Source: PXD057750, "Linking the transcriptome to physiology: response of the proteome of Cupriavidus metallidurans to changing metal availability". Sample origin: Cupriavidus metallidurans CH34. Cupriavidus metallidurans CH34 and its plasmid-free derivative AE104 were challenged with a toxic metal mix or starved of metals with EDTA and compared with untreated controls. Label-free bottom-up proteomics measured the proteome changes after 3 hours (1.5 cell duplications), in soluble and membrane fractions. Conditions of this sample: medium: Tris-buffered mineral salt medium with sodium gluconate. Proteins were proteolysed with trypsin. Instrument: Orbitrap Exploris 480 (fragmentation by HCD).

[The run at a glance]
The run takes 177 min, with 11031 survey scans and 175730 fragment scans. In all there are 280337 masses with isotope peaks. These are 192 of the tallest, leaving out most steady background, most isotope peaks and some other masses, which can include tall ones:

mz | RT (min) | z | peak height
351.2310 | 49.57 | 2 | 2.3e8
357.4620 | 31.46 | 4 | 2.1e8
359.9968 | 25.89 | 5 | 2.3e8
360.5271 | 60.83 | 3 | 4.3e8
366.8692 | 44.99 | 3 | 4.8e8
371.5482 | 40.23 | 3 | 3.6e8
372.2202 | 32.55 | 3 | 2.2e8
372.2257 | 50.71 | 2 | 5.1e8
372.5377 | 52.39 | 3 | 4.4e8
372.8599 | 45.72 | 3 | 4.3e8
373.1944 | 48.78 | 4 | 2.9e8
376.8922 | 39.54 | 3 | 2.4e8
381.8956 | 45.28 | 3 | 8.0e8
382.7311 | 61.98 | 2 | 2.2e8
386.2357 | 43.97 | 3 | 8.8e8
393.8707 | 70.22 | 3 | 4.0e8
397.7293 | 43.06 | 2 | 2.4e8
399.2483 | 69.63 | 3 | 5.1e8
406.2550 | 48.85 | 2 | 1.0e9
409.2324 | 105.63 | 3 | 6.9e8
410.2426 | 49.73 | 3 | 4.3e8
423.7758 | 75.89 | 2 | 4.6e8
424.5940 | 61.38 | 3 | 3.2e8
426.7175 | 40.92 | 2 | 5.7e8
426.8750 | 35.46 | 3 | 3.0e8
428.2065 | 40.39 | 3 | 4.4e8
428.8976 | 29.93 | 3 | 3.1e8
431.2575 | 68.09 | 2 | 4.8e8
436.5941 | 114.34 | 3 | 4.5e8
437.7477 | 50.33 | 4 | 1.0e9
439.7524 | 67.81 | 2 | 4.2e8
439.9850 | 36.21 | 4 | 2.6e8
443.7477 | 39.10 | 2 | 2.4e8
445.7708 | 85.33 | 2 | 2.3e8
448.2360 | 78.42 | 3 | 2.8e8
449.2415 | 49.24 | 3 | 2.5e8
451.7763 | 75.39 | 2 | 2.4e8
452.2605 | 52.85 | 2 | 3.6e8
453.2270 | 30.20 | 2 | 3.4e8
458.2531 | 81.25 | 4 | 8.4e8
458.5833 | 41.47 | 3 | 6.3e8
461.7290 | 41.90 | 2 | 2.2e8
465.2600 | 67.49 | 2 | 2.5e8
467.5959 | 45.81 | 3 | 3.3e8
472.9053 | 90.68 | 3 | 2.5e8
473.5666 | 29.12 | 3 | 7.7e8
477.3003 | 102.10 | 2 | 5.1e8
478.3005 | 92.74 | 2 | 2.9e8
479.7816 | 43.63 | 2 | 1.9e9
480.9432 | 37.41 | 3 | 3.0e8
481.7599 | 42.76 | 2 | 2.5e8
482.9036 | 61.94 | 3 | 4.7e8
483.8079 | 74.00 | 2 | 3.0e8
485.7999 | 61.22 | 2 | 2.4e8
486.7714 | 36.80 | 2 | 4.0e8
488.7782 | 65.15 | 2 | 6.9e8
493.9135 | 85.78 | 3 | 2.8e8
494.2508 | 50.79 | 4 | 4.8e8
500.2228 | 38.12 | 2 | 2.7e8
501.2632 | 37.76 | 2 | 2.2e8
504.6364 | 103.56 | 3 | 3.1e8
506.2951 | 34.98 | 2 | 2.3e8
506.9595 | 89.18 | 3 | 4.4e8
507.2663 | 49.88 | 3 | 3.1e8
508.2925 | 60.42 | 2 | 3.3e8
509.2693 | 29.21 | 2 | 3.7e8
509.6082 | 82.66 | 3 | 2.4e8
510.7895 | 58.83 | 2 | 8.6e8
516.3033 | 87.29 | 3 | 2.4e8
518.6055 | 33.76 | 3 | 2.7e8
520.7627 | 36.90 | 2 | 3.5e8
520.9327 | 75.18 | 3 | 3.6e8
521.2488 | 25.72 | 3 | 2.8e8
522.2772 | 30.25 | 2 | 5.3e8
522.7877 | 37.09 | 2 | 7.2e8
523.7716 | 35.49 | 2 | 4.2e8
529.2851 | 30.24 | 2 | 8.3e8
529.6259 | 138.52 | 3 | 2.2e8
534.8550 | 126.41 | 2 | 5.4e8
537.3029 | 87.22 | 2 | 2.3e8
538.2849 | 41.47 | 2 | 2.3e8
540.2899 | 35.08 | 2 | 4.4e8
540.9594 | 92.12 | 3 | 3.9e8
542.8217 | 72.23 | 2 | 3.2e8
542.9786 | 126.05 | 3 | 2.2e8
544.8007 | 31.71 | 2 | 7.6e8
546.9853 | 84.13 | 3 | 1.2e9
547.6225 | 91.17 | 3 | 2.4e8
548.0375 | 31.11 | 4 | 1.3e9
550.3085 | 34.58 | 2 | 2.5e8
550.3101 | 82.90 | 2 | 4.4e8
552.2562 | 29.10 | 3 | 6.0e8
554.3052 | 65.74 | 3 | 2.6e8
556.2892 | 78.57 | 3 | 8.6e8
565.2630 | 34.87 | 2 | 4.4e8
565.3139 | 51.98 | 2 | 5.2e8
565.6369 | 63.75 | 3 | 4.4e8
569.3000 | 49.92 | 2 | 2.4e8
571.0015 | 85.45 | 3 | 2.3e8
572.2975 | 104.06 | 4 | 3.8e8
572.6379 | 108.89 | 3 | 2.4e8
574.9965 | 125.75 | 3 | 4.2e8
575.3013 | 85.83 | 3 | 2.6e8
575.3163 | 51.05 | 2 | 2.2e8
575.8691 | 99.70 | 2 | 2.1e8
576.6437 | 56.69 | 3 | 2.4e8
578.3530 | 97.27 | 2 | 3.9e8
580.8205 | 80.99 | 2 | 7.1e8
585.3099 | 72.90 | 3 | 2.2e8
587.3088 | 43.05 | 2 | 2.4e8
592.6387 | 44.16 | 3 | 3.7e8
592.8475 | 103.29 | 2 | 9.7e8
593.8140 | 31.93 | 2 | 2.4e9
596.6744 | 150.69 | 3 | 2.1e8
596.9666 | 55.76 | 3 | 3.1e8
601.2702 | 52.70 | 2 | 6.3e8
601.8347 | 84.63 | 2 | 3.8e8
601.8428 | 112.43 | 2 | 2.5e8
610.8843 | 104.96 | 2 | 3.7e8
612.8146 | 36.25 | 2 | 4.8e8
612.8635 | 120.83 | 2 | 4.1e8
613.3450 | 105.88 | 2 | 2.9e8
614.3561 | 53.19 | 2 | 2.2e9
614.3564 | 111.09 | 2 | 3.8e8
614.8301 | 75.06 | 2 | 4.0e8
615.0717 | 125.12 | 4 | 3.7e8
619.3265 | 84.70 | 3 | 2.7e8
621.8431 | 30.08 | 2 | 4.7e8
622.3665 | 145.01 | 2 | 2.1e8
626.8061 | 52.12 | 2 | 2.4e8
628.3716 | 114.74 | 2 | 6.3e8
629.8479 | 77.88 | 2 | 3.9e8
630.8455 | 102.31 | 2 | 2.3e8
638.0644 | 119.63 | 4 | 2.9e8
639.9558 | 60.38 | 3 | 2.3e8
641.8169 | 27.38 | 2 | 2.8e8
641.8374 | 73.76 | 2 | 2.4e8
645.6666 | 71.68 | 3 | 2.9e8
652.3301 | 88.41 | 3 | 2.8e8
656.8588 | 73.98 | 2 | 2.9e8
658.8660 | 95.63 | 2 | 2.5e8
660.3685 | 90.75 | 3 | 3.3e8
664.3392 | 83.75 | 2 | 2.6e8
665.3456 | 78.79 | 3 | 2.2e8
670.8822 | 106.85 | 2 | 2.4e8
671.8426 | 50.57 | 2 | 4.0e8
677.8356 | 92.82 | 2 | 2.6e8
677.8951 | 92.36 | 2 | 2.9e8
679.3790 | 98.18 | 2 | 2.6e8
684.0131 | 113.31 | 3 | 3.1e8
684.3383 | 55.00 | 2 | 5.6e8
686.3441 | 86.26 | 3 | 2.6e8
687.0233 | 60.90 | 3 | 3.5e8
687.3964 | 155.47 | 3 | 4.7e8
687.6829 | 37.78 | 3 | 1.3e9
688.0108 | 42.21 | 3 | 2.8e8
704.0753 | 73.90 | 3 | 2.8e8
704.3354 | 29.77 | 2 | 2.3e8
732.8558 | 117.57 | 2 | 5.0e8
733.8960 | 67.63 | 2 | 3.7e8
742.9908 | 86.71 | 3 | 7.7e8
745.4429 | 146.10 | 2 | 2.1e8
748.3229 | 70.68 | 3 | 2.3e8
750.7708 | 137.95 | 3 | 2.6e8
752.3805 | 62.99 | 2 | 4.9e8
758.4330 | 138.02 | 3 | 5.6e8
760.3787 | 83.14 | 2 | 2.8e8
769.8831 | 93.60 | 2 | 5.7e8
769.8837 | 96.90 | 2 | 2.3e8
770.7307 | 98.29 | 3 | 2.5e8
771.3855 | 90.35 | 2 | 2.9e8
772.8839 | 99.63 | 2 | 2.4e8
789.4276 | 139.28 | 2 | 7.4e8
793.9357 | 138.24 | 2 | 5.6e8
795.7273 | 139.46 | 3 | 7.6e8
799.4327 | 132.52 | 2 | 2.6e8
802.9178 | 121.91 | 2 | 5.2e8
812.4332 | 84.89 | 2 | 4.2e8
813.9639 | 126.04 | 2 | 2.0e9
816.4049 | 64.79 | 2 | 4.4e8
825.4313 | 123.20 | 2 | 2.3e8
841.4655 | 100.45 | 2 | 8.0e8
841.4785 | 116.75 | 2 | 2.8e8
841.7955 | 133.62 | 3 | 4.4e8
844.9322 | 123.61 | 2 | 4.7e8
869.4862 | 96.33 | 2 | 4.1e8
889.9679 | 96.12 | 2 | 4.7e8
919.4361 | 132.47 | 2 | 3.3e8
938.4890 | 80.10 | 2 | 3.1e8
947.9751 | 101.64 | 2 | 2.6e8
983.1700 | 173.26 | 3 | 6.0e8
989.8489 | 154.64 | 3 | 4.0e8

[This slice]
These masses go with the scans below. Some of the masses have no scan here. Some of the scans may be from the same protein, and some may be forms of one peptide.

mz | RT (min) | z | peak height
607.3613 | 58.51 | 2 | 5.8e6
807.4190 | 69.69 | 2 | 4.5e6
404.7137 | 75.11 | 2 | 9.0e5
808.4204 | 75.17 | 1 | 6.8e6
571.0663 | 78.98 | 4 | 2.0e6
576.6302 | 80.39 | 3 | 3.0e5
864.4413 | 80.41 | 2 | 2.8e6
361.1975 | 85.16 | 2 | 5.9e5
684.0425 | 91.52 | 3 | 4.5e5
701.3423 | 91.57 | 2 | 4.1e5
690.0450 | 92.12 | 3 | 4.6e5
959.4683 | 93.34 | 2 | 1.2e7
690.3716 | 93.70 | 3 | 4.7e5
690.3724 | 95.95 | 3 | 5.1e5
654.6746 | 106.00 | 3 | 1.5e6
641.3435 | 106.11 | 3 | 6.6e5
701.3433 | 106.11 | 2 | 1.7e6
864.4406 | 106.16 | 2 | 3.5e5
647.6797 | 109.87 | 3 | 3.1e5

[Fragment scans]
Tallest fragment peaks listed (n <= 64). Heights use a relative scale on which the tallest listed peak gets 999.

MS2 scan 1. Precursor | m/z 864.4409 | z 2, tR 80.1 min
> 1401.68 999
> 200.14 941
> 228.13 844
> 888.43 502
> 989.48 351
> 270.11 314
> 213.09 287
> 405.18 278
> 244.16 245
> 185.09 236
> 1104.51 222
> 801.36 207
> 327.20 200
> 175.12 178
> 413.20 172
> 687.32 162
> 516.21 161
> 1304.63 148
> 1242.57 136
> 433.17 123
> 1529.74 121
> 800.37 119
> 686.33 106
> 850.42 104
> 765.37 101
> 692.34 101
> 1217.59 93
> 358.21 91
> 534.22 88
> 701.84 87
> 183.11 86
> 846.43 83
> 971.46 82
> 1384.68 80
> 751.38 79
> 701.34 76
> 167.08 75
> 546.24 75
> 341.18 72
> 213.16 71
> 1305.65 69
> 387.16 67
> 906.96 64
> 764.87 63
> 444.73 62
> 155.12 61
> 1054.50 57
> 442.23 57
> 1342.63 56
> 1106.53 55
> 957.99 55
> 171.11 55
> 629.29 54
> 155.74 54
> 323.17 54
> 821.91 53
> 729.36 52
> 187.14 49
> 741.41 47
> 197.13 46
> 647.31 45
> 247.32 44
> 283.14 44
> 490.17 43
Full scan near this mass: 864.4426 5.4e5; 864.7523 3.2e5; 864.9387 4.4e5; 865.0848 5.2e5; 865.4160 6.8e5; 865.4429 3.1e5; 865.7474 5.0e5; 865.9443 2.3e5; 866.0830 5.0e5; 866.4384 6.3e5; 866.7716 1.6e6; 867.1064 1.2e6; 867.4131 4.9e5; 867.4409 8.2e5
Peptide matches:
- NIVPSLDTPVC(+57.02)QASAR: high, 99%
Peak identities:
> 1401.68 999 [y13]
> 200.14 941 [a2]
> 228.13 844 [b2]
> 888.43 502 [y8]
> 989.48 351 [y9]
> 270.11 314 [none]
> 213.09 287 [none]
> 405.18 278 [none]
> 244.16 245 [none]
> 185.09 236 [int(PS)]
> 1104.51 222 [y10]
> 801.36 207 [none]
> 327.20 200 [b3]
> 175.12 178 [y1]
> 413.20 172 [int(PSLD)]
> 687.32 162 [none]
> 516.21 161 [none]
> 1304.63 148 [y12]
> 1242.57 136 [none]
> 433.17 123 [none]
> 1529.74 121 [none]
> 800.37 119 [none]
> 686.33 106 [none]
> 850.42 104 [none]
> 765.37 101 [none]
> 692.34 101 [y13-H2O++]
> 1217.59 93 [y11]
> 358.21 91 [none]
> 534.22 88 [none]
> 701.84 87 [y13++ M+1]
> 183.11 86 [none]
> 846.43 83 [none]
> 971.46 82 [none]
> 1384.68 80 [none]
> 751.38 79 [none]
> 701.34 76 [y13++]
> 167.08 75 [int(PS-H2O)]
> 546.24 75 [none]
> 341.18 72 [none]
> 213.16 71 [int(IV)]
> 1305.65 69 [none]
> 387.16 67 [none]
> 906.96 64 [none]
> 764.87 63 [none]
> 444.73 62 [y8++]
> 155.12 61 [none]
> 1054.50 57 [none]
> 442.23 57 [none]
> 1342.63 56 [none]
> 1106.53 55 [none]
> 957.99 55 [none]
> 171.11 55 [none]
> 629.29 54 [none]
> 155.74 54 [none]
> 323.17 54 [none]
> 821.91 53 [none]
> 729.36 52 [none]
> 187.14 49 [none]
> 741.41 47 [none]
> 197.13 46 [int(VP)]
> 647.31 45 [none]
> 247.32 44 [none]
> 283.14 44 [none]
> 490.17 43 [none]

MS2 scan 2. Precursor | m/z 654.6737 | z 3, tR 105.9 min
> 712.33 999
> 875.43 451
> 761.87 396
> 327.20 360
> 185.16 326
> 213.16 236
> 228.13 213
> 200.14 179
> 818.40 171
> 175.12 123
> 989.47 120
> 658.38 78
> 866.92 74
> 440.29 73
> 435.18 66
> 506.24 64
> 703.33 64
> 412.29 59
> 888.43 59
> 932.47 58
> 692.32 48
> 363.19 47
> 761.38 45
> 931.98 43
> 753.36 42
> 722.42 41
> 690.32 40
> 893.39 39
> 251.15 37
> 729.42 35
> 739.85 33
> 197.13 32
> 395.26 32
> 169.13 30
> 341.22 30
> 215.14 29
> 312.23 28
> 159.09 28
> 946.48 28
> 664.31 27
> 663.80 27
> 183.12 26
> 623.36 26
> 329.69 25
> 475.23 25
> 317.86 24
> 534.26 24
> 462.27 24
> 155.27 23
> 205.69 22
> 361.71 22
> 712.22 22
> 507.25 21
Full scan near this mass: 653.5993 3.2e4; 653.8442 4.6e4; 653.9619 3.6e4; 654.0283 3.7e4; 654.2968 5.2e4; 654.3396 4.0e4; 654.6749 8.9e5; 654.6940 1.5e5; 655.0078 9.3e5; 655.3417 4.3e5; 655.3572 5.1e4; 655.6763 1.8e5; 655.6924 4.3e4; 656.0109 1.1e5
Against scan 1, this peptide measures about 234.13 Da heavier. Recurring here: scan 1's y1, y8 and y9. Shifted by that mass, divided by the ion's charge: scan 1's y13++ to 818.40 (y15++ here).
Peptide matches:
- VLNIVPSLDTPVC(+57.02)QASAR + a sodium ion in place of a proton (+21.982 Da) (site open): fairly high, 90%
Peak identities:
> 712.33 999 [y13++]
> 875.43 451 [y16++]
> 761.87 396 [y14++]
> 327.20 360 [b3]
> 185.16 326 [a2]
> 213.16 236 [b2]
> 228.13 213 [int(LN)]
> 200.14 179 [int(LN-CO)]
> 818.40 171 [y15++]
> 175.12 123 [y1]
> 989.47 120 [y9]
> 658.38 78 [none]
> 866.92 74 [y16-NH3++]
> 440.29 73 [b4]
> 435.18 66 [int(PSLD(+21.98))]
> 506.24 64 [none]
> 703.33 64 [y13-H2O++]
> 412.29 59 [a4]
> 888.43 59 [y8]
> 932.47 58 [y17++ M+1]
> 692.32 48 [y6]
> 363.19 47 [none]
> 761.38 45 [none]
> 931.98 43 [y17++]
> 753.36 42 [y14-NH3++]
> 722.42 41 [none]
> 690.32 40 [none]
> 893.39 39 [none]
> 251.15 37 [none]
> 729.42 35 [none]
> 739.85 33 [none]
> 197.13 32 [int(VP)]
> 395.26 32 [none]
> 169.13 30 [int(VP-CO)]
> 341.22 30 [int(LNI)]
> 215.14 29 [none]
> 312.23 28 [none]
> 159.09 28 [none]
> 946.48 28 [none]
> 664.31 27 [y12++ M+1]
> 663.80 27 [y12++]
> 183.12 26 [none]
> 623.36 26 [none]
> 329.69 25 [none]
> 475.23 25 [none]
> 317.86 24 [none]
> 534.26 24 [none]
> 462.27 24 [none]
> 155.27 23 [none]
> 205.69 22 [none]
> 361.71 22 [none]
> 712.22 22 [none]
> 507.25 21 [none]

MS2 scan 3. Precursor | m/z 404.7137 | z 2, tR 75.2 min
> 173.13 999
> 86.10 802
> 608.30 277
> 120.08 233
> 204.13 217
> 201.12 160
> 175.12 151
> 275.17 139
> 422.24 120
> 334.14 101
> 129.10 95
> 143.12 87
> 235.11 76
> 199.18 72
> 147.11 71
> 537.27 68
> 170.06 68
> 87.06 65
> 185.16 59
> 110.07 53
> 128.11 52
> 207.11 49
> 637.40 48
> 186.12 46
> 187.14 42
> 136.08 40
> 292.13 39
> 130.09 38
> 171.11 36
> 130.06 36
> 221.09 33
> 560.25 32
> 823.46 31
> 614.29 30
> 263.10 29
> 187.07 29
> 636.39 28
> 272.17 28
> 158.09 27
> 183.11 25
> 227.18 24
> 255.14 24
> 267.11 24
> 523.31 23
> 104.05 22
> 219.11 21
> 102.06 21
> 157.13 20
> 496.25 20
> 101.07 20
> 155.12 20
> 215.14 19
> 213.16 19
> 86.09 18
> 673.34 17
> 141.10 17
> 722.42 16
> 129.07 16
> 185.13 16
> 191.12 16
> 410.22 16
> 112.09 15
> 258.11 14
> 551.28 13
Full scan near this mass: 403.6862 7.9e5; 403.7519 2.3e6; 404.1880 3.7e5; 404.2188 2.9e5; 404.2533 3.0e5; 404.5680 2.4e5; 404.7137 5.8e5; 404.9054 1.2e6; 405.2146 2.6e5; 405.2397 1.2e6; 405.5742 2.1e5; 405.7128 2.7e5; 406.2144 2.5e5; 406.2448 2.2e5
Peptide matches:
- SLADFAGK: high, 99%
Peak identities:
> 173.13 999 [a2]
> 86.10 802 [imm. L/I]
> 608.30 277 [y6]
> 120.08 233 [imm. F]
> 204.13 217 [y2]
> 201.12 160 [b2]
> 175.12 151 [none]
> 275.17 139 [y3]
> 422.24 120 [y4]
> 334.14 101 [int(ADF)]
> 129.10 95 [y1-H2O]
> 143.12 87 [none]
> 235.11 76 [int(DF-CO)]
> 199.18 72 [none]
> 147.11 71 [y1]
> 537.27 68 [y5]
> 170.06 68 [none]
> 87.06 65 [none]
> 185.16 59 [none]
> 110.07 53 [none]
> 128.11 52 [none]
> 207.11 49 [none]
> 637.40 48 [none]
> 186.12 46 [y2-H2O]
> 187.14 42 [none]
> 136.08 40 [none]
> 292.13 39 [none]
> 130.09 38 [y1-NH3]
> 171.11 36 [none]
> 130.06 36 [none]
> 221.09 33 [none]
> 560.25 32 [none]
> 823.46 31 [none]
> 614.29 30 [none]
> 263.10 29 [int(DF)]
> 187.07 29 [int(AD)]
> 636.39 28 [none]
> 272.17 28 [none]
> 158.09 27 [none]
> 183.11 25 [b2-H2O]
> 227.18 24 [none]
> 255.14 24 [none]
> 267.11 24 [none]
> 523.31 23 [none]
> 104.05 22 [none]
> 219.11 21 [int(FA)]
> 102.06 21 [none]
> 157.13 20 [int(LA-CO)]
> 496.25 20 [none]
> 101.07 20 [int(AG-CO)]
> 155.12 20 [none]
> 215.14 19 [none]
> 213.16 19 [none]
> 86.09 18 [none]
> 673.34 17 [none]
> 141.10 17 [none]
> 722.42 16 [none]
> 129.07 16 [int(AG)]
> 185.13 16 [int(LA)]
> 191.12 16 [int(FA-CO)]
> 410.22 16 [none]
> 112.09 15 [none]
> 258.11 14 [none]
> 551.28 13 [none]

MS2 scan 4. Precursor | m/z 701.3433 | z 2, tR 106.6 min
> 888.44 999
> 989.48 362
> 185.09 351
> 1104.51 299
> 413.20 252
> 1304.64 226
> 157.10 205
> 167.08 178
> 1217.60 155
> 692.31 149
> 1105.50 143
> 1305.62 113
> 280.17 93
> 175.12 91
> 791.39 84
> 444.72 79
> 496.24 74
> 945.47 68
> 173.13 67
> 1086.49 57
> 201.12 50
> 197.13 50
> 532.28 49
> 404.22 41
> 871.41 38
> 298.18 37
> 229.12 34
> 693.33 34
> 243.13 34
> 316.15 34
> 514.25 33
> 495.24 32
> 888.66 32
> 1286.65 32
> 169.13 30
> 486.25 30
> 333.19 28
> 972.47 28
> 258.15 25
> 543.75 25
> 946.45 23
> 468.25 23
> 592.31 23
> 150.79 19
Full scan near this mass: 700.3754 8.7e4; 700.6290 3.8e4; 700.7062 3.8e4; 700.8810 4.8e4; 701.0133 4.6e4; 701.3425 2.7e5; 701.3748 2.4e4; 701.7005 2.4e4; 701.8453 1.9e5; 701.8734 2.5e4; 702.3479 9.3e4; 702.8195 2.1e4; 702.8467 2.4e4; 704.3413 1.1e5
Against scan 1, this peptide measures about 326.20 Da lighter. Shared peaks include that scan's y1, y8, y8++, y9, y10, y11 and y12.
Peptide matches:
- PSLDTPVC(+57.02)QASAR: high, 99%
Peak identities:
> 888.44 999 [y8]
> 989.48 362 [y9]
> 185.09 351 [b2]
> 1104.51 299 [y10]
> 413.20 252 [b4]
> 1304.64 226 [y12]
> 157.10 205 [a2]
> 167.08 178 [b2-H2O]
> 1217.60 155 [y11]
> 692.31 149 [y6]
> 1105.50 143 [none]
> 1305.62 113 [none]
> 280.17 93 [b3-H2O]
> 175.12 91 [y1]
> 791.39 84 [y7]
> 444.72 79 [y8++]
> 496.24 74 [b5-H2O]
> 945.47 68 [none]
> 173.13 67 [int(SL-CO)]
> 1086.49 57 [y10-H2O]
> 201.12 50 [int(SL)]
> 197.13 50 [int(PV)]
> 532.28 49 [y5]
> 404.22 41 [y4]
> 871.41 38 [y8-NH3]
> 298.18 37 [b3]
> 229.12 34 [int(LD)]
> 693.33 34 [none]
> 243.13 34 [none]
> 316.15 34 [int(SLD)]
> 514.25 33 [b5]
> 495.24 32 [y9++]
> 888.66 32 [none]
> 1286.65 32 [none]
> 169.13 30 [int(PV-CO)]
> 486.25 30 [none]
> 333.19 28 [y3]
> 972.47 28 [none]
> 258.15 25 [none]
> 543.75 25 [y10-H2O++]
> 946.45 23 [none]
> 468.25 23 [none]
> 592.31 23 [none]
> 150.79 19 [none]

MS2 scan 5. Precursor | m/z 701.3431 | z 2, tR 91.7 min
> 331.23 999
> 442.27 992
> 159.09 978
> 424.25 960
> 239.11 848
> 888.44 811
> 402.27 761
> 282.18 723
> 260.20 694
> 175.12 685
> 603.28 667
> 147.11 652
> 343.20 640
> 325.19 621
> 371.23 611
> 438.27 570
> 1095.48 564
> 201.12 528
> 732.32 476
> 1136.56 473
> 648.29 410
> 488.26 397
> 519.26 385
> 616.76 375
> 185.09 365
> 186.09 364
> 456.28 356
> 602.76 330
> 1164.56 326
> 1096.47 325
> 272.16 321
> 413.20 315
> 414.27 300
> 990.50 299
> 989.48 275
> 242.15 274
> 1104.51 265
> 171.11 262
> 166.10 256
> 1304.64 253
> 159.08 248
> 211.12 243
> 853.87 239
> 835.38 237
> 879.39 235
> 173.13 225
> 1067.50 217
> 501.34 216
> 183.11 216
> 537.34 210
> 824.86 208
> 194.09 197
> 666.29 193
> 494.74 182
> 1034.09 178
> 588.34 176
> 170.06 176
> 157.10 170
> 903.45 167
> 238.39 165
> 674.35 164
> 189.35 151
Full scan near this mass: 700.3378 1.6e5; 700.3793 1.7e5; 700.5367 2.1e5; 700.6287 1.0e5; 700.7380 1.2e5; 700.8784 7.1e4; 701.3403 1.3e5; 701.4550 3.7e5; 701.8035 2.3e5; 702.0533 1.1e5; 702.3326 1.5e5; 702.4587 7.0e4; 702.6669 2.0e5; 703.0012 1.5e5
Same precursor as scan 4, but 15 min earlier. Shared peaks include scan 4's b2, b4, y1, y8, y9, y10 and y12.
Peptide matches:
- PSLDTPVC(+57.02)QASAR: fairly high, 90%
Peak identities:
> 331.23 999 [none]
> 442.27 992 [none]
> 159.09 978 [none]
> 424.25 960 [none]
> 239.11 848 [none]
> 888.44 811 [y8]
> 402.27 761 [none]
> 282.18 723 [none]
> 260.20 694 [none]
> 175.12 685 [y1]
> 603.28 667 [none]
> 147.11 652 [none]
> 343.20 640 [none]
> 325.19 621 [none]
> 371.23 611 [none]
> 438.27 570 [none]
> 1095.48 564 [none]
> 201.12 528 [none]
> 732.32 476 [none]
> 1136.56 473 [none]
> 648.29 410 [none]
> 488.26 397 [none]
> 519.26 385 [none]
> 616.76 375 [none]
> 185.09 365 [b2]
> 186.09 364 [none]
> 456.28 356 [none]
> 602.76 330 [none]
> 1164.56 326 [none]
> 1096.47 325 [none]
> 272.16 321 [none]
> 413.20 315 [b4]
> 414.27 300 [none]
> 990.50 299 [none]
> 989.48 275 [y9]
> 242.15 274 [none]
> 1104.51 265 [y10]
> 171.11 262 [none]
> 166.10 256 [none]
> 1304.64 253 [y12]
> 159.08 248 [none]
> 211.12 243 [none]
> 853.87 239 [none]
> 835.38 237 [none]
> 879.39 235 [none]
> 173.13 225 [none]
> 1067.50 217 [none]
> 501.34 216 [none]
> 183.11 216 [none]
> 537.34 210 [none]
> 824.86 208 [none]
> 194.09 197 [none]
> 666.29 193 [none]
> 494.74 182 [none]
> 1034.09 178 [none]
> 588.34 176 [none]
> 170.06 176 [none]
> 157.10 170 [a2]
> 903.45 167 [none]
> 238.39 165 [none]
> 674.35 164 [none]
> 189.35 151 [none]

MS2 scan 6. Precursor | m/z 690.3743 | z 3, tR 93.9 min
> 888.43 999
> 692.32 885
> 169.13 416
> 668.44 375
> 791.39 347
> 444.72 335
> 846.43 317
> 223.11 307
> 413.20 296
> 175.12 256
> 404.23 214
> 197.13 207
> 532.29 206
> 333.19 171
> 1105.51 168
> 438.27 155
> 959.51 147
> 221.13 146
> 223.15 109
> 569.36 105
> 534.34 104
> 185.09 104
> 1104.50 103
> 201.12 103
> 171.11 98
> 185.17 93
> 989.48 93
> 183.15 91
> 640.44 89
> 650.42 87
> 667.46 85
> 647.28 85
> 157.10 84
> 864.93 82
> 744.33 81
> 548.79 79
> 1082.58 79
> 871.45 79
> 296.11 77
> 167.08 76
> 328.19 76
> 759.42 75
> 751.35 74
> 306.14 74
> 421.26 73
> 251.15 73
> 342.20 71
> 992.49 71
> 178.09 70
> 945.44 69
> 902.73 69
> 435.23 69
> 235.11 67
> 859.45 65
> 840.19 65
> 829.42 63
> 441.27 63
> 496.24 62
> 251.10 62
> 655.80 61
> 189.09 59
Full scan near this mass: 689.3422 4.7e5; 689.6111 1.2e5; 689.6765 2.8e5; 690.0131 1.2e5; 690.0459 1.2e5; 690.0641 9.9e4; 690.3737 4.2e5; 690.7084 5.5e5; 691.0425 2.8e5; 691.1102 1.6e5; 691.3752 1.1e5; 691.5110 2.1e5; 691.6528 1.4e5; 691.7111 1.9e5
Against scan 1, this peptide measures about 341.23 Da heavier. The peaks in common include scan 1's y1, y8, y8++, y9 and y10. Moved by the same mass: that scan's b2 to 569.36 (b5 here), b3 to 668.44 (b6 here).
Peptide matches:
- KVLN(+0.98)IVPSLDTPVC(+57.02)QASAR: fairly high, 90%
Peak identities:
> 888.43 999 [y8]
> 692.32 885 [y6]
> 169.13 416 [int(VP-CO)]
> 668.44 375 [b6]
> 791.39 347 [y7]
> 444.72 335 [y8++]
> 846.43 317 [none]
> 223.11 307 [none]
> 413.20 296 [int(PSLD)]
> 175.12 256 [y1]
> 404.23 214 [y4]
> 197.13 207 [int(VP)]
> 532.29 206 [y5]
> 333.19 171 [y3]
> 1105.51 168 [none]
> 438.27 155 [b4-H2O]
> 959.51 147 [none]
> 221.13 146 [none]
> 223.15 109 [none]
> 569.36 105 [b5]
> 534.34 104 [none]
> 185.09 104 [int(PS)]
> 1104.50 103 [y10]
> 201.12 103 [int(SL)]
> 171.11 98 [none]
> 185.17 93 [none]
> 989.48 93 [y9]
> 183.15 91 [none]
> 640.44 89 [a6]
> 650.42 87 [b6-H2O]
> 667.46 85 [none]
> 647.28 85 [none]
> 157.10 84 [int(PS-CO)]
> 864.93 82 [y16++]
> 744.33 81 [none]
> 548.79 79 [none]
> 1082.58 79 [none]
> 871.45 79 [none]
> 296.11 77 [none]
> 167.08 76 [int(PS-H2O)]
> 328.19 76 [int(VLN(+0.98))]
> 759.42 75 [none]
> 751.35 74 [none]
> 306.14 74 [none]
> 421.26 73 [none]
> 251.15 73 [none]
> 342.20 71 [int(LN(+0.98)I)]
> 992.49 71 [none]
> 178.09 70 [none]
> 945.44 69 [none]
> 902.73 69 [none]
> 435.23 69 [none]
> 235.11 67 [none]
> 859.45 65 [none]
> 840.19 65 [none]
> 829.42 63 [none]
> 441.27 63 [none]
> 496.24 62 [none]
> 251.10 62 [none]
> 655.80 61 [none]
> 189.09 59 [none]

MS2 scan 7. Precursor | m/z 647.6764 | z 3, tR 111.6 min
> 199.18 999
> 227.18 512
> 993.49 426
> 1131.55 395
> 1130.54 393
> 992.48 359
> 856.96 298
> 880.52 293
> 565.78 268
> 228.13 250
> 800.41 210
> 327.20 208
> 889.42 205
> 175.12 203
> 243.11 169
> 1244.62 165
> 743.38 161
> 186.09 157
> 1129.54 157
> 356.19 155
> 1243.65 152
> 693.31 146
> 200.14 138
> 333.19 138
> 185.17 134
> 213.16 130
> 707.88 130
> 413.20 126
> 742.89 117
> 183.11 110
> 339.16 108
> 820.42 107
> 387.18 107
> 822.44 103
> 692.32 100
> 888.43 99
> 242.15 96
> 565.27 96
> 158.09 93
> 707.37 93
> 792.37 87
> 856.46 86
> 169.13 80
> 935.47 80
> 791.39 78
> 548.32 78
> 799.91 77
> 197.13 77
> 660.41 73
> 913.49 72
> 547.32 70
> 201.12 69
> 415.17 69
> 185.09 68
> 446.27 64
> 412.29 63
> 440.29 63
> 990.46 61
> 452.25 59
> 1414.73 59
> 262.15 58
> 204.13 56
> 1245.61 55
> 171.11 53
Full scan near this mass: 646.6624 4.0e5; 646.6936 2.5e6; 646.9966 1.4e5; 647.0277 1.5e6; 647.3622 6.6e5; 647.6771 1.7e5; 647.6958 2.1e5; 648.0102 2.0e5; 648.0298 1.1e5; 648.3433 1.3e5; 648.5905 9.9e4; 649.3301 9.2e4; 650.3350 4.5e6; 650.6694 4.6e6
Compared with scan 2, the neutral mass is about 20.99 Da lighter. The peaks in common include that scan's b2, b3, b4 and y1.
Peptide matches:
- VLNIVPSLDTPVC(+57.02)Q(+0.98)ASAR: fairly high, 85%
Peak identities:
> 199.18 999 [none]
> 227.18 512 [none]
> 993.49 426 [none]
> 1131.55 395 [none]
> 1130.54 393 [none]
> 992.48 359 [none]
> 856.96 298 [none]
> 880.52 293 [none]
> 565.78 268 [none]
> 228.13 250 [none]
> 800.41 210 [none]
> 327.20 208 [b3]
> 889.42 205 [y8]
> 175.12 203 [y1]
> 243.11 169 [none]
> 1244.62 165 [none]
> 743.38 161 [none]
> 186.09 157 [none]
> 1129.54 157 [none]
> 356.19 155 [none]
> 1243.65 152 [none]
> 693.31 146 [y6]
> 200.14 138 [none]
> 333.19 138 [y3]
> 185.17 134 [a2]
> 213.16 130 [b2]
> 707.88 130 [none]
> 413.20 126 [none]
> 742.89 117 [none]
> 183.11 110 [none]
> 339.16 108 [none]
> 820.42 107 [none]
> 387.18 107 [none]
> 822.44 103 [none]
> 692.32 100 [none]
> 888.43 99 [none]
> 242.15 96 [none]
> 565.27 96 [none]
> 158.09 93 [y1-NH3]
> 707.37 93 [none]
> 792.37 87 [y7]
> 856.46 86 [none]
> 169.13 80 [none]
> 935.47 80 [none]
> 791.39 78 [none]
> 548.32 78 [none]
> 799.91 77 [none]
> 197.13 77 [none]
> 660.41 73 [none]
> 913.49 72 [none]
> 547.32 70 [none]
> 201.12 69 [none]
> 415.17 69 [none]
> 185.09 68 [none]
> 446.27 64 [none]
> 412.29 63 [none]
> 440.29 63 [b4]
> 990.46 61 [y9]
> 452.25 59 [none]
> 1414.73 59 [none]
> 262.15 58 [none]
> 204.13 56 [none]
> 1245.61 55 [none]
> 171.11 53 [none]

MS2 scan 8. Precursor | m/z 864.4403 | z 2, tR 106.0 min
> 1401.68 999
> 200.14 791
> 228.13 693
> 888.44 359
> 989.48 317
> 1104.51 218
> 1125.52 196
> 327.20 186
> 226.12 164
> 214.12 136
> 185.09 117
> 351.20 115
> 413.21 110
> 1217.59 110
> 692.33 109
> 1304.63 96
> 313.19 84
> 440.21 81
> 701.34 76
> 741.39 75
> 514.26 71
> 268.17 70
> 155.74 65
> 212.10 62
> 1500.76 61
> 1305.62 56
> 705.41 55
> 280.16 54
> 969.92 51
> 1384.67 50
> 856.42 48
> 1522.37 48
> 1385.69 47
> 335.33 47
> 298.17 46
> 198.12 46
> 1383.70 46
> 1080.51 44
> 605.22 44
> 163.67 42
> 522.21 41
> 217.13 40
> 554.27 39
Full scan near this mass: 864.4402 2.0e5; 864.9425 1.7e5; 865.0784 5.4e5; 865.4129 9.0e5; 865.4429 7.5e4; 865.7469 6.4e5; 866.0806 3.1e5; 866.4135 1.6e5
Same precursor as scan 1, but 26 min later. The peaks in common include that scan's b3, y8, y9, y10, y11, y12, y13 and y13++.
Peptide matches:
- NIVPSLDTPVC(+57.02)QASAR: high, 99%
Peak identities:
> 1401.68 999 [y13]
> 200.14 791 [a2]
> 228.13 693 [b2]
> 888.44 359 [y8]
> 989.48 317 [y9]
> 1104.51 218 [y10]
> 1125.52 196 [none]
> 327.20 186 [b3]
> 226.12 164 [none]
> 214.12 136 [none]
> 185.09 117 [int(PS)]
> 351.20 115 [none]
> 413.21 110 [int(PSLD)]
> 1217.59 110 [y11]
> 692.33 109 [none]
> 1304.63 96 [y12]
> 313.19 84 [none]
> 440.21 81 [none]
> 701.34 76 [y13++]
> 741.39 75 [none]
> 514.26 71 [none]
> 268.17 70 [none]
> 155.74 65 [none]
> 212.10 62 [none]
> 1500.76 61 [y14]
> 1305.62 56 [none]
> 705.41 55 [none]
> 280.16 54 [int(PSL-H2O)]
> 969.92 51 [none]
> 1384.67 50 [none]
> 856.42 48 [none]
> 1522.37 48 [none]
> 1385.69 47 [none]
> 335.33 47 [none]
> 298.17 46 [int(PSL)]
> 198.12 46 [none]
> 1383.70 46 [none]
> 1080.51 44 [none]
> 605.22 44 [none]
> 163.67 42 [none]
> 522.21 41 [none]
> 217.13 40 [none]
> 554.27 39 [none]

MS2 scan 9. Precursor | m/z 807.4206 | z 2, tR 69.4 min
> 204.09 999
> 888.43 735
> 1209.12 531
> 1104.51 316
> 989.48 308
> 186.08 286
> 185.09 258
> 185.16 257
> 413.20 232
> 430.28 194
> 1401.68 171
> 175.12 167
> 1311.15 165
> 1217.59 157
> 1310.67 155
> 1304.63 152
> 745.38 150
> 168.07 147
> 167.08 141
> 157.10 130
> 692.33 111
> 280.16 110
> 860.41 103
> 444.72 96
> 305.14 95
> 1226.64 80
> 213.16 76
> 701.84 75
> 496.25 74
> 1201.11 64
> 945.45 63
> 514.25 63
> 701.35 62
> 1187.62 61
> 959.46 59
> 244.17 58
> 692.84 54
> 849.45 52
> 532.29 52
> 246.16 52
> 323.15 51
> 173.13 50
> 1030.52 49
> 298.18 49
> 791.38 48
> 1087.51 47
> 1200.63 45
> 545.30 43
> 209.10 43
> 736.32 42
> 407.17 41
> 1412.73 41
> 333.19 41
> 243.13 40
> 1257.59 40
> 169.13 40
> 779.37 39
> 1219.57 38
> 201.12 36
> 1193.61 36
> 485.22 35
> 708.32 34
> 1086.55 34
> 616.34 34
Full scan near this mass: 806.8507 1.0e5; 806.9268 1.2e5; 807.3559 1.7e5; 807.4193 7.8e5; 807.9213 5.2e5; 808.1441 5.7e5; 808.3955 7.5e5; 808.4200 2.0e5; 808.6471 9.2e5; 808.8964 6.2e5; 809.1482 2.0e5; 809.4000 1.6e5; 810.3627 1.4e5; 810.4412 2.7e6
Relative to scan 8, the neutral mass is about 114.04 Da lighter. Recurring here: scan 8's y8, y9, y10, y11, y12 and y13. Moved by the same mass: that scan's b3 to 213.16 (b2 here).
Peptide matches:
- IVPSLDTPVC(+57.02)QASAR: high, 99%
Peak identities:
> 204.09 999 [none]
> 888.43 735 [y8]
> 1209.12 531 [none]
> 1104.51 316 [y10]
> 989.48 308 [y9]
> 186.08 286 [none]
> 185.09 258 [none]
> 185.16 257 [a2]
> 413.20 232 [int(PSLD)]
> 430.28 194 [none]
> 1401.68 171 [y13]
> 175.12 167 [y1]
> 1311.15 165 [none]
> 1217.59 157 [y11]
> 1310.67 155 [none]
> 1304.63 152 [y12]
> 745.38 150 [none]
> 168.07 147 [none]
> 167.08 141 [none]
> 157.10 130 [none]
> 692.33 111 [none]
> 280.16 110 [int(PSL-H2O)]
> 860.41 103 [none]
> 444.72 96 [y8++]
> 305.14 95 [none]
> 1226.64 80 [none]
> 213.16 76 [b2]
> 701.84 75 [none]
> 496.25 74 [none]
> 1201.11 64 [none]
> 945.45 63 [none]
> 514.25 63 [int(PSLDT)]
> 701.35 62 [none]
> 1187.62 61 [none]
> 959.46 59 [none]
> 244.17 58 [none]
> 692.84 54 [none]
> 849.45 52 [none]
> 532.29 52 [y5]
> 246.16 52 [y2]
> 323.15 51 [none]
> 173.13 50 [none]
> 1030.52 49 [none]
> 298.18 49 [int(PSL)]
> 791.38 48 [y7]
> 1087.51 47 [none]
> 1200.63 45 [none]
> 545.30 43 [none]
> 209.10 43 [none]
> 736.32 42 [none]
> 407.17 41 [none]
> 1412.73 41 [none]
> 333.19 41 [y3]
> 243.13 40 [none]
> 1257.59 40 [none]
> 169.13 40 [none]
> 779.37 39 [none]
> 1219.57 38 [none]
> 201.12 36 [none]
> 1193.61 36 [none]
> 485.22 35 [int(PVC(+57.02)Q)]
> 708.32 34 [none]
> 1086.55 34 [none]
> 616.34 34 [none]

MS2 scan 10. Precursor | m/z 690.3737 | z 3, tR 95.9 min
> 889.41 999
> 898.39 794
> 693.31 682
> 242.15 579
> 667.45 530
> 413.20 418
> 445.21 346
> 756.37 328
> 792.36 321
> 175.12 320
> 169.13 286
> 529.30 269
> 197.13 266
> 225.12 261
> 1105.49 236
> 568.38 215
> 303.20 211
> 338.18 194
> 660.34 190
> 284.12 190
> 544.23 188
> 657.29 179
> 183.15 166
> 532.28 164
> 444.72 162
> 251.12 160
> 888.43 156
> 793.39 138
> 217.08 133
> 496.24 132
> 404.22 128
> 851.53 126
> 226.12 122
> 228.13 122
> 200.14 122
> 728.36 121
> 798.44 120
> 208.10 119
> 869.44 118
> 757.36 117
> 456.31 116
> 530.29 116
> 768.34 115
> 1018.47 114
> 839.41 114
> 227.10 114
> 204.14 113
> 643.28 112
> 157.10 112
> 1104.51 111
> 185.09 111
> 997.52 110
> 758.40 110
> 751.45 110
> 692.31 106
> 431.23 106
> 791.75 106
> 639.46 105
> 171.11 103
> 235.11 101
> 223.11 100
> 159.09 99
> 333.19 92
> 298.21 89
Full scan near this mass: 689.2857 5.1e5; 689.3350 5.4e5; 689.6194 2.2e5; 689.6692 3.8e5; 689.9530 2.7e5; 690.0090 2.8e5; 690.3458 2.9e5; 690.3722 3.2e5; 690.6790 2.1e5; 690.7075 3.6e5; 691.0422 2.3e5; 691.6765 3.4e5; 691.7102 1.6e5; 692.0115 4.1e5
The same precursor as scan 6, but 2 min later. A modification may sit on another residue here, which would move the fragments between the two sites. The peaks in common include that scan's y1, y3 and y4.
Peptide matches:
- KVLNIVPSLDTPVC(+57.02)Q(+0.98)ASAR: fairly high, 90%
Peak identities:
> 889.41 999 [y8]
> 898.39 794 [none]
> 693.31 682 [y6]
> 242.15 579 [none]
> 667.45 530 [b6]
> 413.20 418 [int(PSLD)]
> 445.21 346 [y8++]
> 756.37 328 [none]
> 792.36 321 [y7]
> 175.12 320 [y1]
> 169.13 286 [none]
> 529.30 269 [none]
> 197.13 266 [none]
> 225.12 261 [none]
> 1105.49 236 [y10]
> 568.38 215 [b5]
> 303.20 211 [none]
> 338.18 194 [none]
> 660.34 190 [none]
> 284.12 190 [none]
> 544.23 188 [none]
> 657.29 179 [none]
> 183.15 166 [none]
> 532.28 164 [none]
> 444.72 162 [none]
> 251.12 160 [none]
> 888.43 156 [none]
> 793.39 138 [none]
> 217.08 133 [none]
> 496.24 132 [none]
> 404.22 128 [y4]
> 851.53 126 [b8]
> 226.12 122 [none]
> 228.13 122 [none]
> 200.14 122 [none]
> 728.36 121 [none]
> 798.44 120 [none]
> 208.10 119 [none]
> 869.44 118 [none]
> 757.36 117 [none]
> 456.31 116 [none]
> 530.29 116 [none]
> 768.34 115 [none]
> 1018.47 114 [none]
> 839.41 114 [none]
> 227.10 114 [none]
> 204.14 113 [none]
> 643.28 112 [none]
> 157.10 112 [none]
> 1104.51 111 [none]
> 185.09 111 [none]
> 997.52 110 [none]
> 758.40 110 [none]
> 751.45 110 [none]
> 692.31 106 [none]
> 431.23 106 [none]
> 791.75 106 [none]
> 639.46 105 [none]
> 171.11 103 [none]
> 235.11 101 [none]
> 223.11 100 [none]
> 159.09 99 [none]
> 333.19 92 [y3]
> 298.21 89 [none]

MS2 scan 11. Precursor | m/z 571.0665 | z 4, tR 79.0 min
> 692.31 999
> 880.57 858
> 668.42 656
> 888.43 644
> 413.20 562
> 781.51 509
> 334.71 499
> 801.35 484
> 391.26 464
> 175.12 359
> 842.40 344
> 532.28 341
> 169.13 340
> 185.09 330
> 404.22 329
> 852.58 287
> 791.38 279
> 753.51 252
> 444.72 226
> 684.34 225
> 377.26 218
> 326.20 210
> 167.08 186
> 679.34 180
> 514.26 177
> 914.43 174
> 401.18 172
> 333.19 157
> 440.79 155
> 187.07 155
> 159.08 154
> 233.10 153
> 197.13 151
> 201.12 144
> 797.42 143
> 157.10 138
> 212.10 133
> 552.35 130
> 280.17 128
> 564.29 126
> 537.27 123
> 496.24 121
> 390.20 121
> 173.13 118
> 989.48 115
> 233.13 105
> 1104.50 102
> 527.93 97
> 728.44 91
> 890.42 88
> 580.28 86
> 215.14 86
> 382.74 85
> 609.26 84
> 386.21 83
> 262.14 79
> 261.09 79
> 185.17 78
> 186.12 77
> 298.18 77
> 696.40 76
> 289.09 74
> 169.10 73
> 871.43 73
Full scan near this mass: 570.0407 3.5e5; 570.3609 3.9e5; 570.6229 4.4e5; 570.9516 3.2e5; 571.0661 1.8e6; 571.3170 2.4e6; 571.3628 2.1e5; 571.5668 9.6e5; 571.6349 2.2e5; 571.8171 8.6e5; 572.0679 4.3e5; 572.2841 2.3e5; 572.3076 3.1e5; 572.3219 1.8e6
Compared with scan 1, this peptide measures about 553.37 Da heavier. Recurring here: scan 1's y1, y8, y8++, y9 and y10. Moved by the same mass: that scan's b2 to 781.51 (b6 here), b3 to 880.57 (b7 here).
Peptide matches:
- RK(+57.02)VLNIVPSLDTPVC(+57.02)QASAR: low, 50%
- (+57.02)-RKVLNIVPSLDTPVC(+57.02)QASAR: very low, 20%
These differ only in where the modification sits.
Peak identities (best match):
> 692.31 999 [y6]
> 880.57 858 [b7]
> 668.42 656 [b5]
> 888.43 644 [y8]
> 413.20 562 [int(PSLD)]
> 781.51 509 [b6]
> 334.71 499 [b5++]
> 801.35 484 [none]
> 391.26 464 [b6++]
> 175.12 359 [y1]
> 842.40 344 [none]
> 532.28 341 [y5]
> 169.13 340 [int(VP-CO)]
> 185.09 330 [int(PS)]
> 404.22 329 [y4]
> 852.58 287 [a7]
> 791.38 279 [y7]
> 753.51 252 [a6]
> 444.72 226 [y8++]
> 684.34 225 [none]
> 377.26 218 [none]
> 326.20 210 [b5-NH3++]
> 167.08 186 [int(PS-H2O)]
> 679.34 180 [none]
> 514.26 177 [none]
> 914.43 174 [none]
> 401.18 172 [none]
> 333.19 157 [y3]
> 440.79 155 [b7++]
> 187.07 155 [none]
> 159.08 154 [int(AS)]
> 233.10 153 [none]
> 197.13 151 [int(VP)]
> 201.12 144 [int(SL)]
> 797.42 143 [none]
> 157.10 138 [int(PS-CO)]
> 212.10 133 [none]
> 552.35 130 [none]
> 280.17 128 [int(PSL-H2O)]
> 564.29 126 [none]
> 537.27 123 [none]
> 496.24 121 [none]
> 390.20 121 [none]
> 173.13 118 [int(SL-CO)]
> 989.48 115 [y9]
> 233.13 105 [none]
> 1104.50 102 [y10]
> 527.93 97 [none]
> 728.44 91 [none]
> 890.42 88 [none]
> 580.28 86 [none]
> 215.14 86 [none]
> 382.74 85 [b6-NH3++]
> 609.26 84 [none]
> 386.21 83 [y4-H2O]
> 262.14 79 [none]
> 261.09 79 [none]
> 185.17 78 [none]
> 186.12 77 [none]
> 298.18 77 [int(PSL)]
> 696.40 76 [none]
> 289.09 74 [int(C(+57.02)Q)]
> 169.10 73 [none]
> 871.43 73 [none]

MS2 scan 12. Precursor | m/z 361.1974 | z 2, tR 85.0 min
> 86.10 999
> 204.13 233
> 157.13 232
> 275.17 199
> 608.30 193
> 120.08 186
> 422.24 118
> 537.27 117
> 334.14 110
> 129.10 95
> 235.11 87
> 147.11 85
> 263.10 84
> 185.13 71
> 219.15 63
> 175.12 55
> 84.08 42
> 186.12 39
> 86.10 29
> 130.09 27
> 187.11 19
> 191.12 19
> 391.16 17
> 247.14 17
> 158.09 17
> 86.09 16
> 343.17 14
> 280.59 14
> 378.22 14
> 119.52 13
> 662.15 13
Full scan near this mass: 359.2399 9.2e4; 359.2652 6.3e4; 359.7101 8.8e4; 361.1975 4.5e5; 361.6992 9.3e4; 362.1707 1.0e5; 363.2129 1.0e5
Against scan 3, the neutral mass is about 87.03 Da lighter. Shared peaks include that scan's y1, y2, y3, y4, y5 and y6.
Peptide matches:
- LADFAGK: high, 99%
Peak identities:
> 86.10 999 [imm. L/I]
> 204.13 233 [y2]
> 157.13 232 [a2]
> 275.17 199 [y3]
> 608.30 193 [y6]
> 120.08 186 [imm. F]
> 422.24 118 [y4]
> 537.27 117 [y5]
> 334.14 110 [int(ADF)]
> 129.10 95 [y1-H2O]
> 235.11 87 [int(DF-CO)]
> 147.11 85 [y1]
> 263.10 84 [int(DF)]
> 185.13 71 [b2]
> 219.15 63 [none]
> 175.12 55 [none]
> 84.08 42 [imm. K-NH3]
> 186.12 39 [y2-H2O]
> 86.10 29 [none]
> 130.09 27 [y1-NH3]
> 187.11 19 [y2-NH3]
> 191.12 19 [none]
> 391.16 17 [int(DFAG)]
> 247.14 17 [none]
> 158.09 17 [none]
> 86.09 16 [none]
> 343.17 14 [none]
> 280.59 14 [none]
> 378.22 14 [none]
> 119.52 13 [none]
> 662.15 13 [none]

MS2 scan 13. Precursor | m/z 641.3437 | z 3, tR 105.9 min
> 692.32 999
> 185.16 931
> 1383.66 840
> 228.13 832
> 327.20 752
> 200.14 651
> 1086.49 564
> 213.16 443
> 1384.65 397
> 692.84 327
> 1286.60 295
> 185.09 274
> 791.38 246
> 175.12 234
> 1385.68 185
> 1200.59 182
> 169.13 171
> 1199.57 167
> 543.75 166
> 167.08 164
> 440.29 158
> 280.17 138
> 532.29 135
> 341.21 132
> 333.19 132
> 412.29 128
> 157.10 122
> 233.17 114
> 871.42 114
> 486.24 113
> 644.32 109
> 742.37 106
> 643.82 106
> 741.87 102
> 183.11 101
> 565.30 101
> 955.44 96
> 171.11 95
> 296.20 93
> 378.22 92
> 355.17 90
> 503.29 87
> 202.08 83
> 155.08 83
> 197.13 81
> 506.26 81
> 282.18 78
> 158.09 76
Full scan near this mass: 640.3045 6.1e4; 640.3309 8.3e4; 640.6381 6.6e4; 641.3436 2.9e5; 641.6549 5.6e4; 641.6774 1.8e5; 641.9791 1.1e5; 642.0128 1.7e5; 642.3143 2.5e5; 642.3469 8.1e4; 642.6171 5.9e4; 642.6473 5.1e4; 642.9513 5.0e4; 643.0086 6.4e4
Relative to scan 7, this peptide measures about 19.00 Da lighter. Recurring here: that scan's b2, b3, b4, y1 and y3.
Peptide matches:
- VLNIVPSLDT(-18.01)PVC(+57.02)QASAR: medium, 80%
- VLNIVPSLD(-18.01)TPVC(+57.02)QASAR: very low, 10%
These differ only in where the modification sits.
Peak identities (best match):
> 692.32 999 [y6]
> 185.16 931 [a2]
> 1383.66 840 [y13]
> 228.13 832 [int(LN)]
> 327.20 752 [b3]
> 200.14 651 [int(LN-CO)]
> 1086.49 564 [y10]
> 213.16 443 [b2]
> 1384.65 397 [none]
> 692.84 327 [none]
> 1286.60 295 [y12]
> 185.09 274 [int(PS)]
> 791.38 246 [y7]
> 175.12 234 [y1]
> 1385.68 185 [none]
> 1200.59 182 [none]
> 169.13 171 [int(VP-CO)]
> 1199.57 167 [y11]
> 543.75 166 [y10++]
> 167.08 164 [int(PS-H2O)]
> 440.29 158 [b4]
> 280.17 138 [int(T(-18.01)PV)]
> 532.29 135 [y5]
> 341.21 132 [none]
> 333.19 132 [y3]
> 412.29 128 [none]
> 157.10 122 [int(PS-CO)]
> 233.17 114 [none]
> 871.42 114 [y8-NH3]
> 486.24 113 [y9++]
> 644.32 109 [y12++ M+1]
> 742.37 106 [y14++ M+1]
> 643.82 106 [y12++]
> 741.87 102 [y14++]
> 183.11 101 [none]
> 565.30 101 [none]
> 955.44 96 [none]
> 171.11 95 [none]
> 296.20 93 [none]
> 378.22 92 [none]
> 355.17 90 [none]
> 503.29 87 [none]
> 202.08 83 [none]
> 155.08 83 [none]
> 197.13 81 [int(VP)]
> 506.26 81 [none]
> 282.18 78 [none]
> 158.09 76 [y1-NH3]

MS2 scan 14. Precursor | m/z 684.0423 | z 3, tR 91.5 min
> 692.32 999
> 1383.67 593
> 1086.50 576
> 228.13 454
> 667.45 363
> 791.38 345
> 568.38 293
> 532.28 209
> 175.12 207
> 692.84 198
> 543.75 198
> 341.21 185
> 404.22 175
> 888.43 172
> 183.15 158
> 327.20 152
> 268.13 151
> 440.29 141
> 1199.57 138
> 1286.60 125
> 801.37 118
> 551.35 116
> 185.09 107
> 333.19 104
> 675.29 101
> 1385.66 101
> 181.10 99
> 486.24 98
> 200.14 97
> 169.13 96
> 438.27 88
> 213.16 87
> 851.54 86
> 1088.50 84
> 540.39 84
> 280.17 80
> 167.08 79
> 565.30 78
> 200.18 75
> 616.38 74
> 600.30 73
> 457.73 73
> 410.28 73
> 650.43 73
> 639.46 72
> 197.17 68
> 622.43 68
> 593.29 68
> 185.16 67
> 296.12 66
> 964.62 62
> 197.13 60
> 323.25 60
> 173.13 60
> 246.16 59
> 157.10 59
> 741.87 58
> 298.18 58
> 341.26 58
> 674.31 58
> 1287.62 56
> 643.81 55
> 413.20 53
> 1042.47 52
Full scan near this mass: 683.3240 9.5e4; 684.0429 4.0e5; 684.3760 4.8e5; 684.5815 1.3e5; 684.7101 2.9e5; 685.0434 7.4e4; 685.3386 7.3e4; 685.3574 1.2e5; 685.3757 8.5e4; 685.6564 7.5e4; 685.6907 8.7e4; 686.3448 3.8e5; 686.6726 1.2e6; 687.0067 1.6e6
Against scan 10, this peptide measures about 18.99 Da lighter. Recurring here: that scan's b5, b6, b8, y1, y3 and y4. Moved by the same mass: scan 10's y10 to 1086.50.
Peptide matches:
- KVLNIVPSLDT(-18.01)PVC(+57.02)QASAR: medium, 80%
- KVLNIVPSLD(-18.01)TPVC(+57.02)QASAR: very low, 10%
These differ only in where the modification sits.
Peak identities (best match):
> 692.32 999 [y6]
> 1383.67 593 [y13]
> 1086.50 576 [y10]
> 228.13 454 [int(LN)]
> 667.45 363 [b6]
> 791.38 345 [y7]
> 568.38 293 [b5]
> 532.28 209 [y5]
> 175.12 207 [y1]
> 692.84 198 [none]
> 543.75 198 [y10++]
> 341.21 185 [none]
> 404.22 175 [y4]
> 888.43 172 [y8]
> 183.15 158 [none]
> 327.20 152 [int(VLN)]
> 268.13 151 [none]
> 440.29 141 [int(VLNI)]
> 1199.57 138 [y11]
> 1286.60 125 [none]
> 801.37 118 [none]
> 551.35 116 [b5-NH3]
> 185.09 107 [int(PS)]
> 333.19 104 [y3]
> 675.29 101 [y6-NH3]
> 1385.66 101 [none]
> 181.10 99 [int(T(-18.01)P)]
> 486.24 98 [y9++]
> 200.14 97 [int(LN-CO)]
> 169.13 96 [int(VP-CO)]
> 438.27 88 [b4-NH3]
> 213.16 87 [int(VL)]
> 851.54 86 [b8]
> 1088.50 84 [none]
> 540.39 84 [a5]
> 280.17 80 [int(T(-18.01)PV)]
> 167.08 79 [int(PS-H2O)]
> 565.30 78 [none]
> 200.18 75 [a2]
> 616.38 74 [none]
> 600.30 73 [y11++]
> 457.73 73 [none]
> 410.28 73 [none]
> 650.43 73 [b6-NH3]
> 639.46 72 [none]
> 197.17 68 [none]
> 622.43 68 [none]
> 593.29 68 [int(PSLDT(-18.01)P)]
> 185.16 67 [int(VL-CO)]
> 296.12 66 [int(DT(-18.01)P)]
> 964.62 62 [b9]
> 197.13 60 [int(VP)]
> 323.25 60 [b3-H2O]
> 173.13 60 [none]
> 246.16 59 [y2]
> 157.10 59 [int(PS-CO)]
> 741.87 58 [y14++]
> 298.18 58 [int(PSL)]
> 341.26 58 [none]
> 674.31 58 [none]
> 1287.62 56 [none]
> 643.81 55 [y12++]
> 413.20 53 [int(PSLD)]
> 1042.47 52 [none]

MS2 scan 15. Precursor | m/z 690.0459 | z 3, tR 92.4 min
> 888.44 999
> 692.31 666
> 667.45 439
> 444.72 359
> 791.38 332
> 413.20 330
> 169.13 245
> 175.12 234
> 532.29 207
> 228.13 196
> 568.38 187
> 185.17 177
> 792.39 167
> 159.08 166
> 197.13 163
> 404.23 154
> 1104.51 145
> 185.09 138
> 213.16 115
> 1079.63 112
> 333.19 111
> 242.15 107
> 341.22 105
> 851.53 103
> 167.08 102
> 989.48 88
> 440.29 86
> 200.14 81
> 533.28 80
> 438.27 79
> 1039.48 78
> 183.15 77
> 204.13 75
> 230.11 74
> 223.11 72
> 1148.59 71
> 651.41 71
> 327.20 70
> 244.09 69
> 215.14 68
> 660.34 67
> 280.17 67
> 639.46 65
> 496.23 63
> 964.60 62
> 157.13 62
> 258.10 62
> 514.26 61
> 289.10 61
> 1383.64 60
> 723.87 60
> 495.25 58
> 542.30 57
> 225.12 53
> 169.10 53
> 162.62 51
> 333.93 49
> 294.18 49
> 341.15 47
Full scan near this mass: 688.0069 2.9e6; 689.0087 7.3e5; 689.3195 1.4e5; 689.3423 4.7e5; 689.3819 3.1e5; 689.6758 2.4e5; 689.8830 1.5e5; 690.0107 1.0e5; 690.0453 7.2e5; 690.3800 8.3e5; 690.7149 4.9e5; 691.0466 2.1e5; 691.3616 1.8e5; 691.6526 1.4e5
Against scan 10, the neutral mass is about 0.98 Da lighter. The peaks in common include that scan's b5, b6, b8, y1, y3 and y4. Moved by the same mass, divided by the ion's charge: that scan's y6 to 692.31, y7 to 791.38, y8 to 888.44, y8++ to 444.72, y10 to 1104.51.
Peptide matches:
- KVLNIVPSLDTPVC(+57.02)QASAR: high, 99%
Peak identities:
> 888.44 999 [y8]
> 692.31 666 [y6]
> 667.45 439 [b6]
> 444.72 359 [y8++]
> 791.38 332 [y7]
> 413.20 330 [int(PSLD)]
> 169.13 245 [int(VP-CO)]
> 175.12 234 [y1]
> 532.29 207 [y5]
> 228.13 196 [int(LN)]
> 568.38 187 [b5]
> 185.17 177 [int(VL-CO)]
> 792.39 167 [none]
> 159.08 166 [int(AS)]
> 197.13 163 [int(VP)]
> 404.23 154 [y4]
> 1104.51 145 [y10]
> 185.09 138 [int(PS)]
> 213.16 115 [int(VL)]
> 1079.63 112 [b10]
> 333.19 111 [y3]
> 242.15 107 [none]
> 341.22 105 [int(LNI)]
> 851.53 103 [b8]
> 167.08 102 [int(PS-H2O)]
> 989.48 88 [y9]
> 440.29 86 [int(VLNI)]
> 200.14 81 [int(LN-CO)]
> 533.28 80 [none]
> 438.27 79 [b4-NH3]
> 1039.48 78 [none]
> 183.15 77 [none]
> 204.13 75 [none]
> 230.11 74 [int(ASA)]
> 223.11 72 [none]
> 1148.59 71 [none]
> 651.41 71 [none]
> 327.20 70 [none]
> 244.09 69 [none]
> 215.14 68 [none]
> 660.34 67 [none]
> 280.17 67 [none]
> 639.46 65 [none]
> 496.23 63 [none]
> 964.60 62 [b9]
> 157.13 62 [none]
> 258.10 62 [none]
> 514.26 61 [none]
> 289.10 61 [int(C(+57.02)Q)]
> 1383.64 60 [none]
> 723.87 60 [none]
> 495.25 58 [y9++]
> 542.30 57 [none]
> 225.12 53 [none]
> 169.10 53 [none]
> 162.62 51 [none]
> 333.93 49 [none]
> 294.18 49 [none]
> 341.15 47 [none]

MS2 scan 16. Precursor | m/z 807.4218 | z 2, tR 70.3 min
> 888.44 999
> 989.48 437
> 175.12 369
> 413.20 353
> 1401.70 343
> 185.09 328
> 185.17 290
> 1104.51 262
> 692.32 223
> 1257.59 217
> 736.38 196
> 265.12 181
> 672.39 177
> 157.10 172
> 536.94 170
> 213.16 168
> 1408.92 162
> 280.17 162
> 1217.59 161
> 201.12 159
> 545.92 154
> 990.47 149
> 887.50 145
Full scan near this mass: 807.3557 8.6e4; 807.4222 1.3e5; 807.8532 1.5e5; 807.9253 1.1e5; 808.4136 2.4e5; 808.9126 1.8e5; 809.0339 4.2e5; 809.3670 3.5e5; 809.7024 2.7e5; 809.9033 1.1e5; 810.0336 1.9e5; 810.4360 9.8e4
The same precursor as scan 9. The peaks in common include that scan's b2, y1, y8, y9, y10, y11 and y13.
Peptide matches:
- IVPSLDTPVC(+57.02)QASAR: high, 99%
Peak identities:
> 888.44 999 [y8]
> 989.48 437 [y9]
> 175.12 369 [y1]
> 413.20 353 [int(PSLD)]
> 1401.70 343 [y13]
> 185.09 328 [int(PS)]
> 185.17 290 [a2]
> 1104.51 262 [y10]
> 692.32 223 [y6]
> 1257.59 217 [none]
> 736.38 196 [none]
> 265.12 181 [none]
> 672.39 177 [none]
> 157.10 172 [int(PS-CO)]
> 536.94 170 [none]
> 213.16 168 [b2]
> 1408.92 162 [none]
> 280.17 162 [none]
> 1217.59 161 [y11]
> 201.12 159 [int(SL)]
> 545.92 154 [none]
> 990.47 149 [none]
> 887.50 145 [none]

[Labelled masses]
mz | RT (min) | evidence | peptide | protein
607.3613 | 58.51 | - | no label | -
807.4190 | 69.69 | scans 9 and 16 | IVPSLDTPVC(+57.02)QASAR | tpx
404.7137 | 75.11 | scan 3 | SLADFAGK | tpx
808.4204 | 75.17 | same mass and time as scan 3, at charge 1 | SLADFAGK | tpx
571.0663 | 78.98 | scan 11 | RK(+57.02)VLNIVPSLDTPVC(+57.02)QASAR (uncertain) | tpx, if the peptide is right
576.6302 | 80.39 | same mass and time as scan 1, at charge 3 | NIVPSLDTPVC(+57.02)QASAR | tpx
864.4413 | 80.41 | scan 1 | NIVPSLDTPVC(+57.02)QASAR | tpx
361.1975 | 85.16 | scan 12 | LADFAGK | tpx
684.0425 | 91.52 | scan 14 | KVLNIVPSLDT(-18.01)PVC(+57.02)QASAR (site uncertain) | tpx
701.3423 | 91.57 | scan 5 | PSLDTPVC(+57.02)QASAR | tpx
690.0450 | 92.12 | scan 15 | KVLNIVPSLDTPVC(+57.02)QASAR | tpx
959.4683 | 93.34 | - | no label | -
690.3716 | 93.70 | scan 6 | KVLN(+0.98)IVPSLDTPVC(+57.02)QASAR | tpx
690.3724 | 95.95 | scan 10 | KVLNIVPSLDTPVC(+57.02)Q(+0.98)ASAR | tpx
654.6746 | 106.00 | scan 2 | VLNIVPSLDTPVC(+57.02)QASAR + a sodium ion in place of a proton (+21.982 Da) (site open) | tpx
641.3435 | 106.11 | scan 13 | VLNIVPSLDT(-18.01)PVC(+57.02)QASAR (site uncertain) | tpx
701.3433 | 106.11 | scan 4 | PSLDTPVC(+57.02)QASAR | tpx
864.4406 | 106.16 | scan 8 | NIVPSLDTPVC(+57.02)QASAR | tpx
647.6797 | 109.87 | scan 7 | VLNIVPSLDTPVC(+57.02)Q(+0.98)ASAR | tpx

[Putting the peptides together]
- Scans 1, 2, 3, 4, 5, 6, 7, 8, 9, 10, 12, 13, 14, 15 and 16: 7 peptides of Thiol peroxidase (tpx, Q1LIT6). These scans cover residues 38-45 and 47-65 of its 166 residues. Scan 11 may belong here too.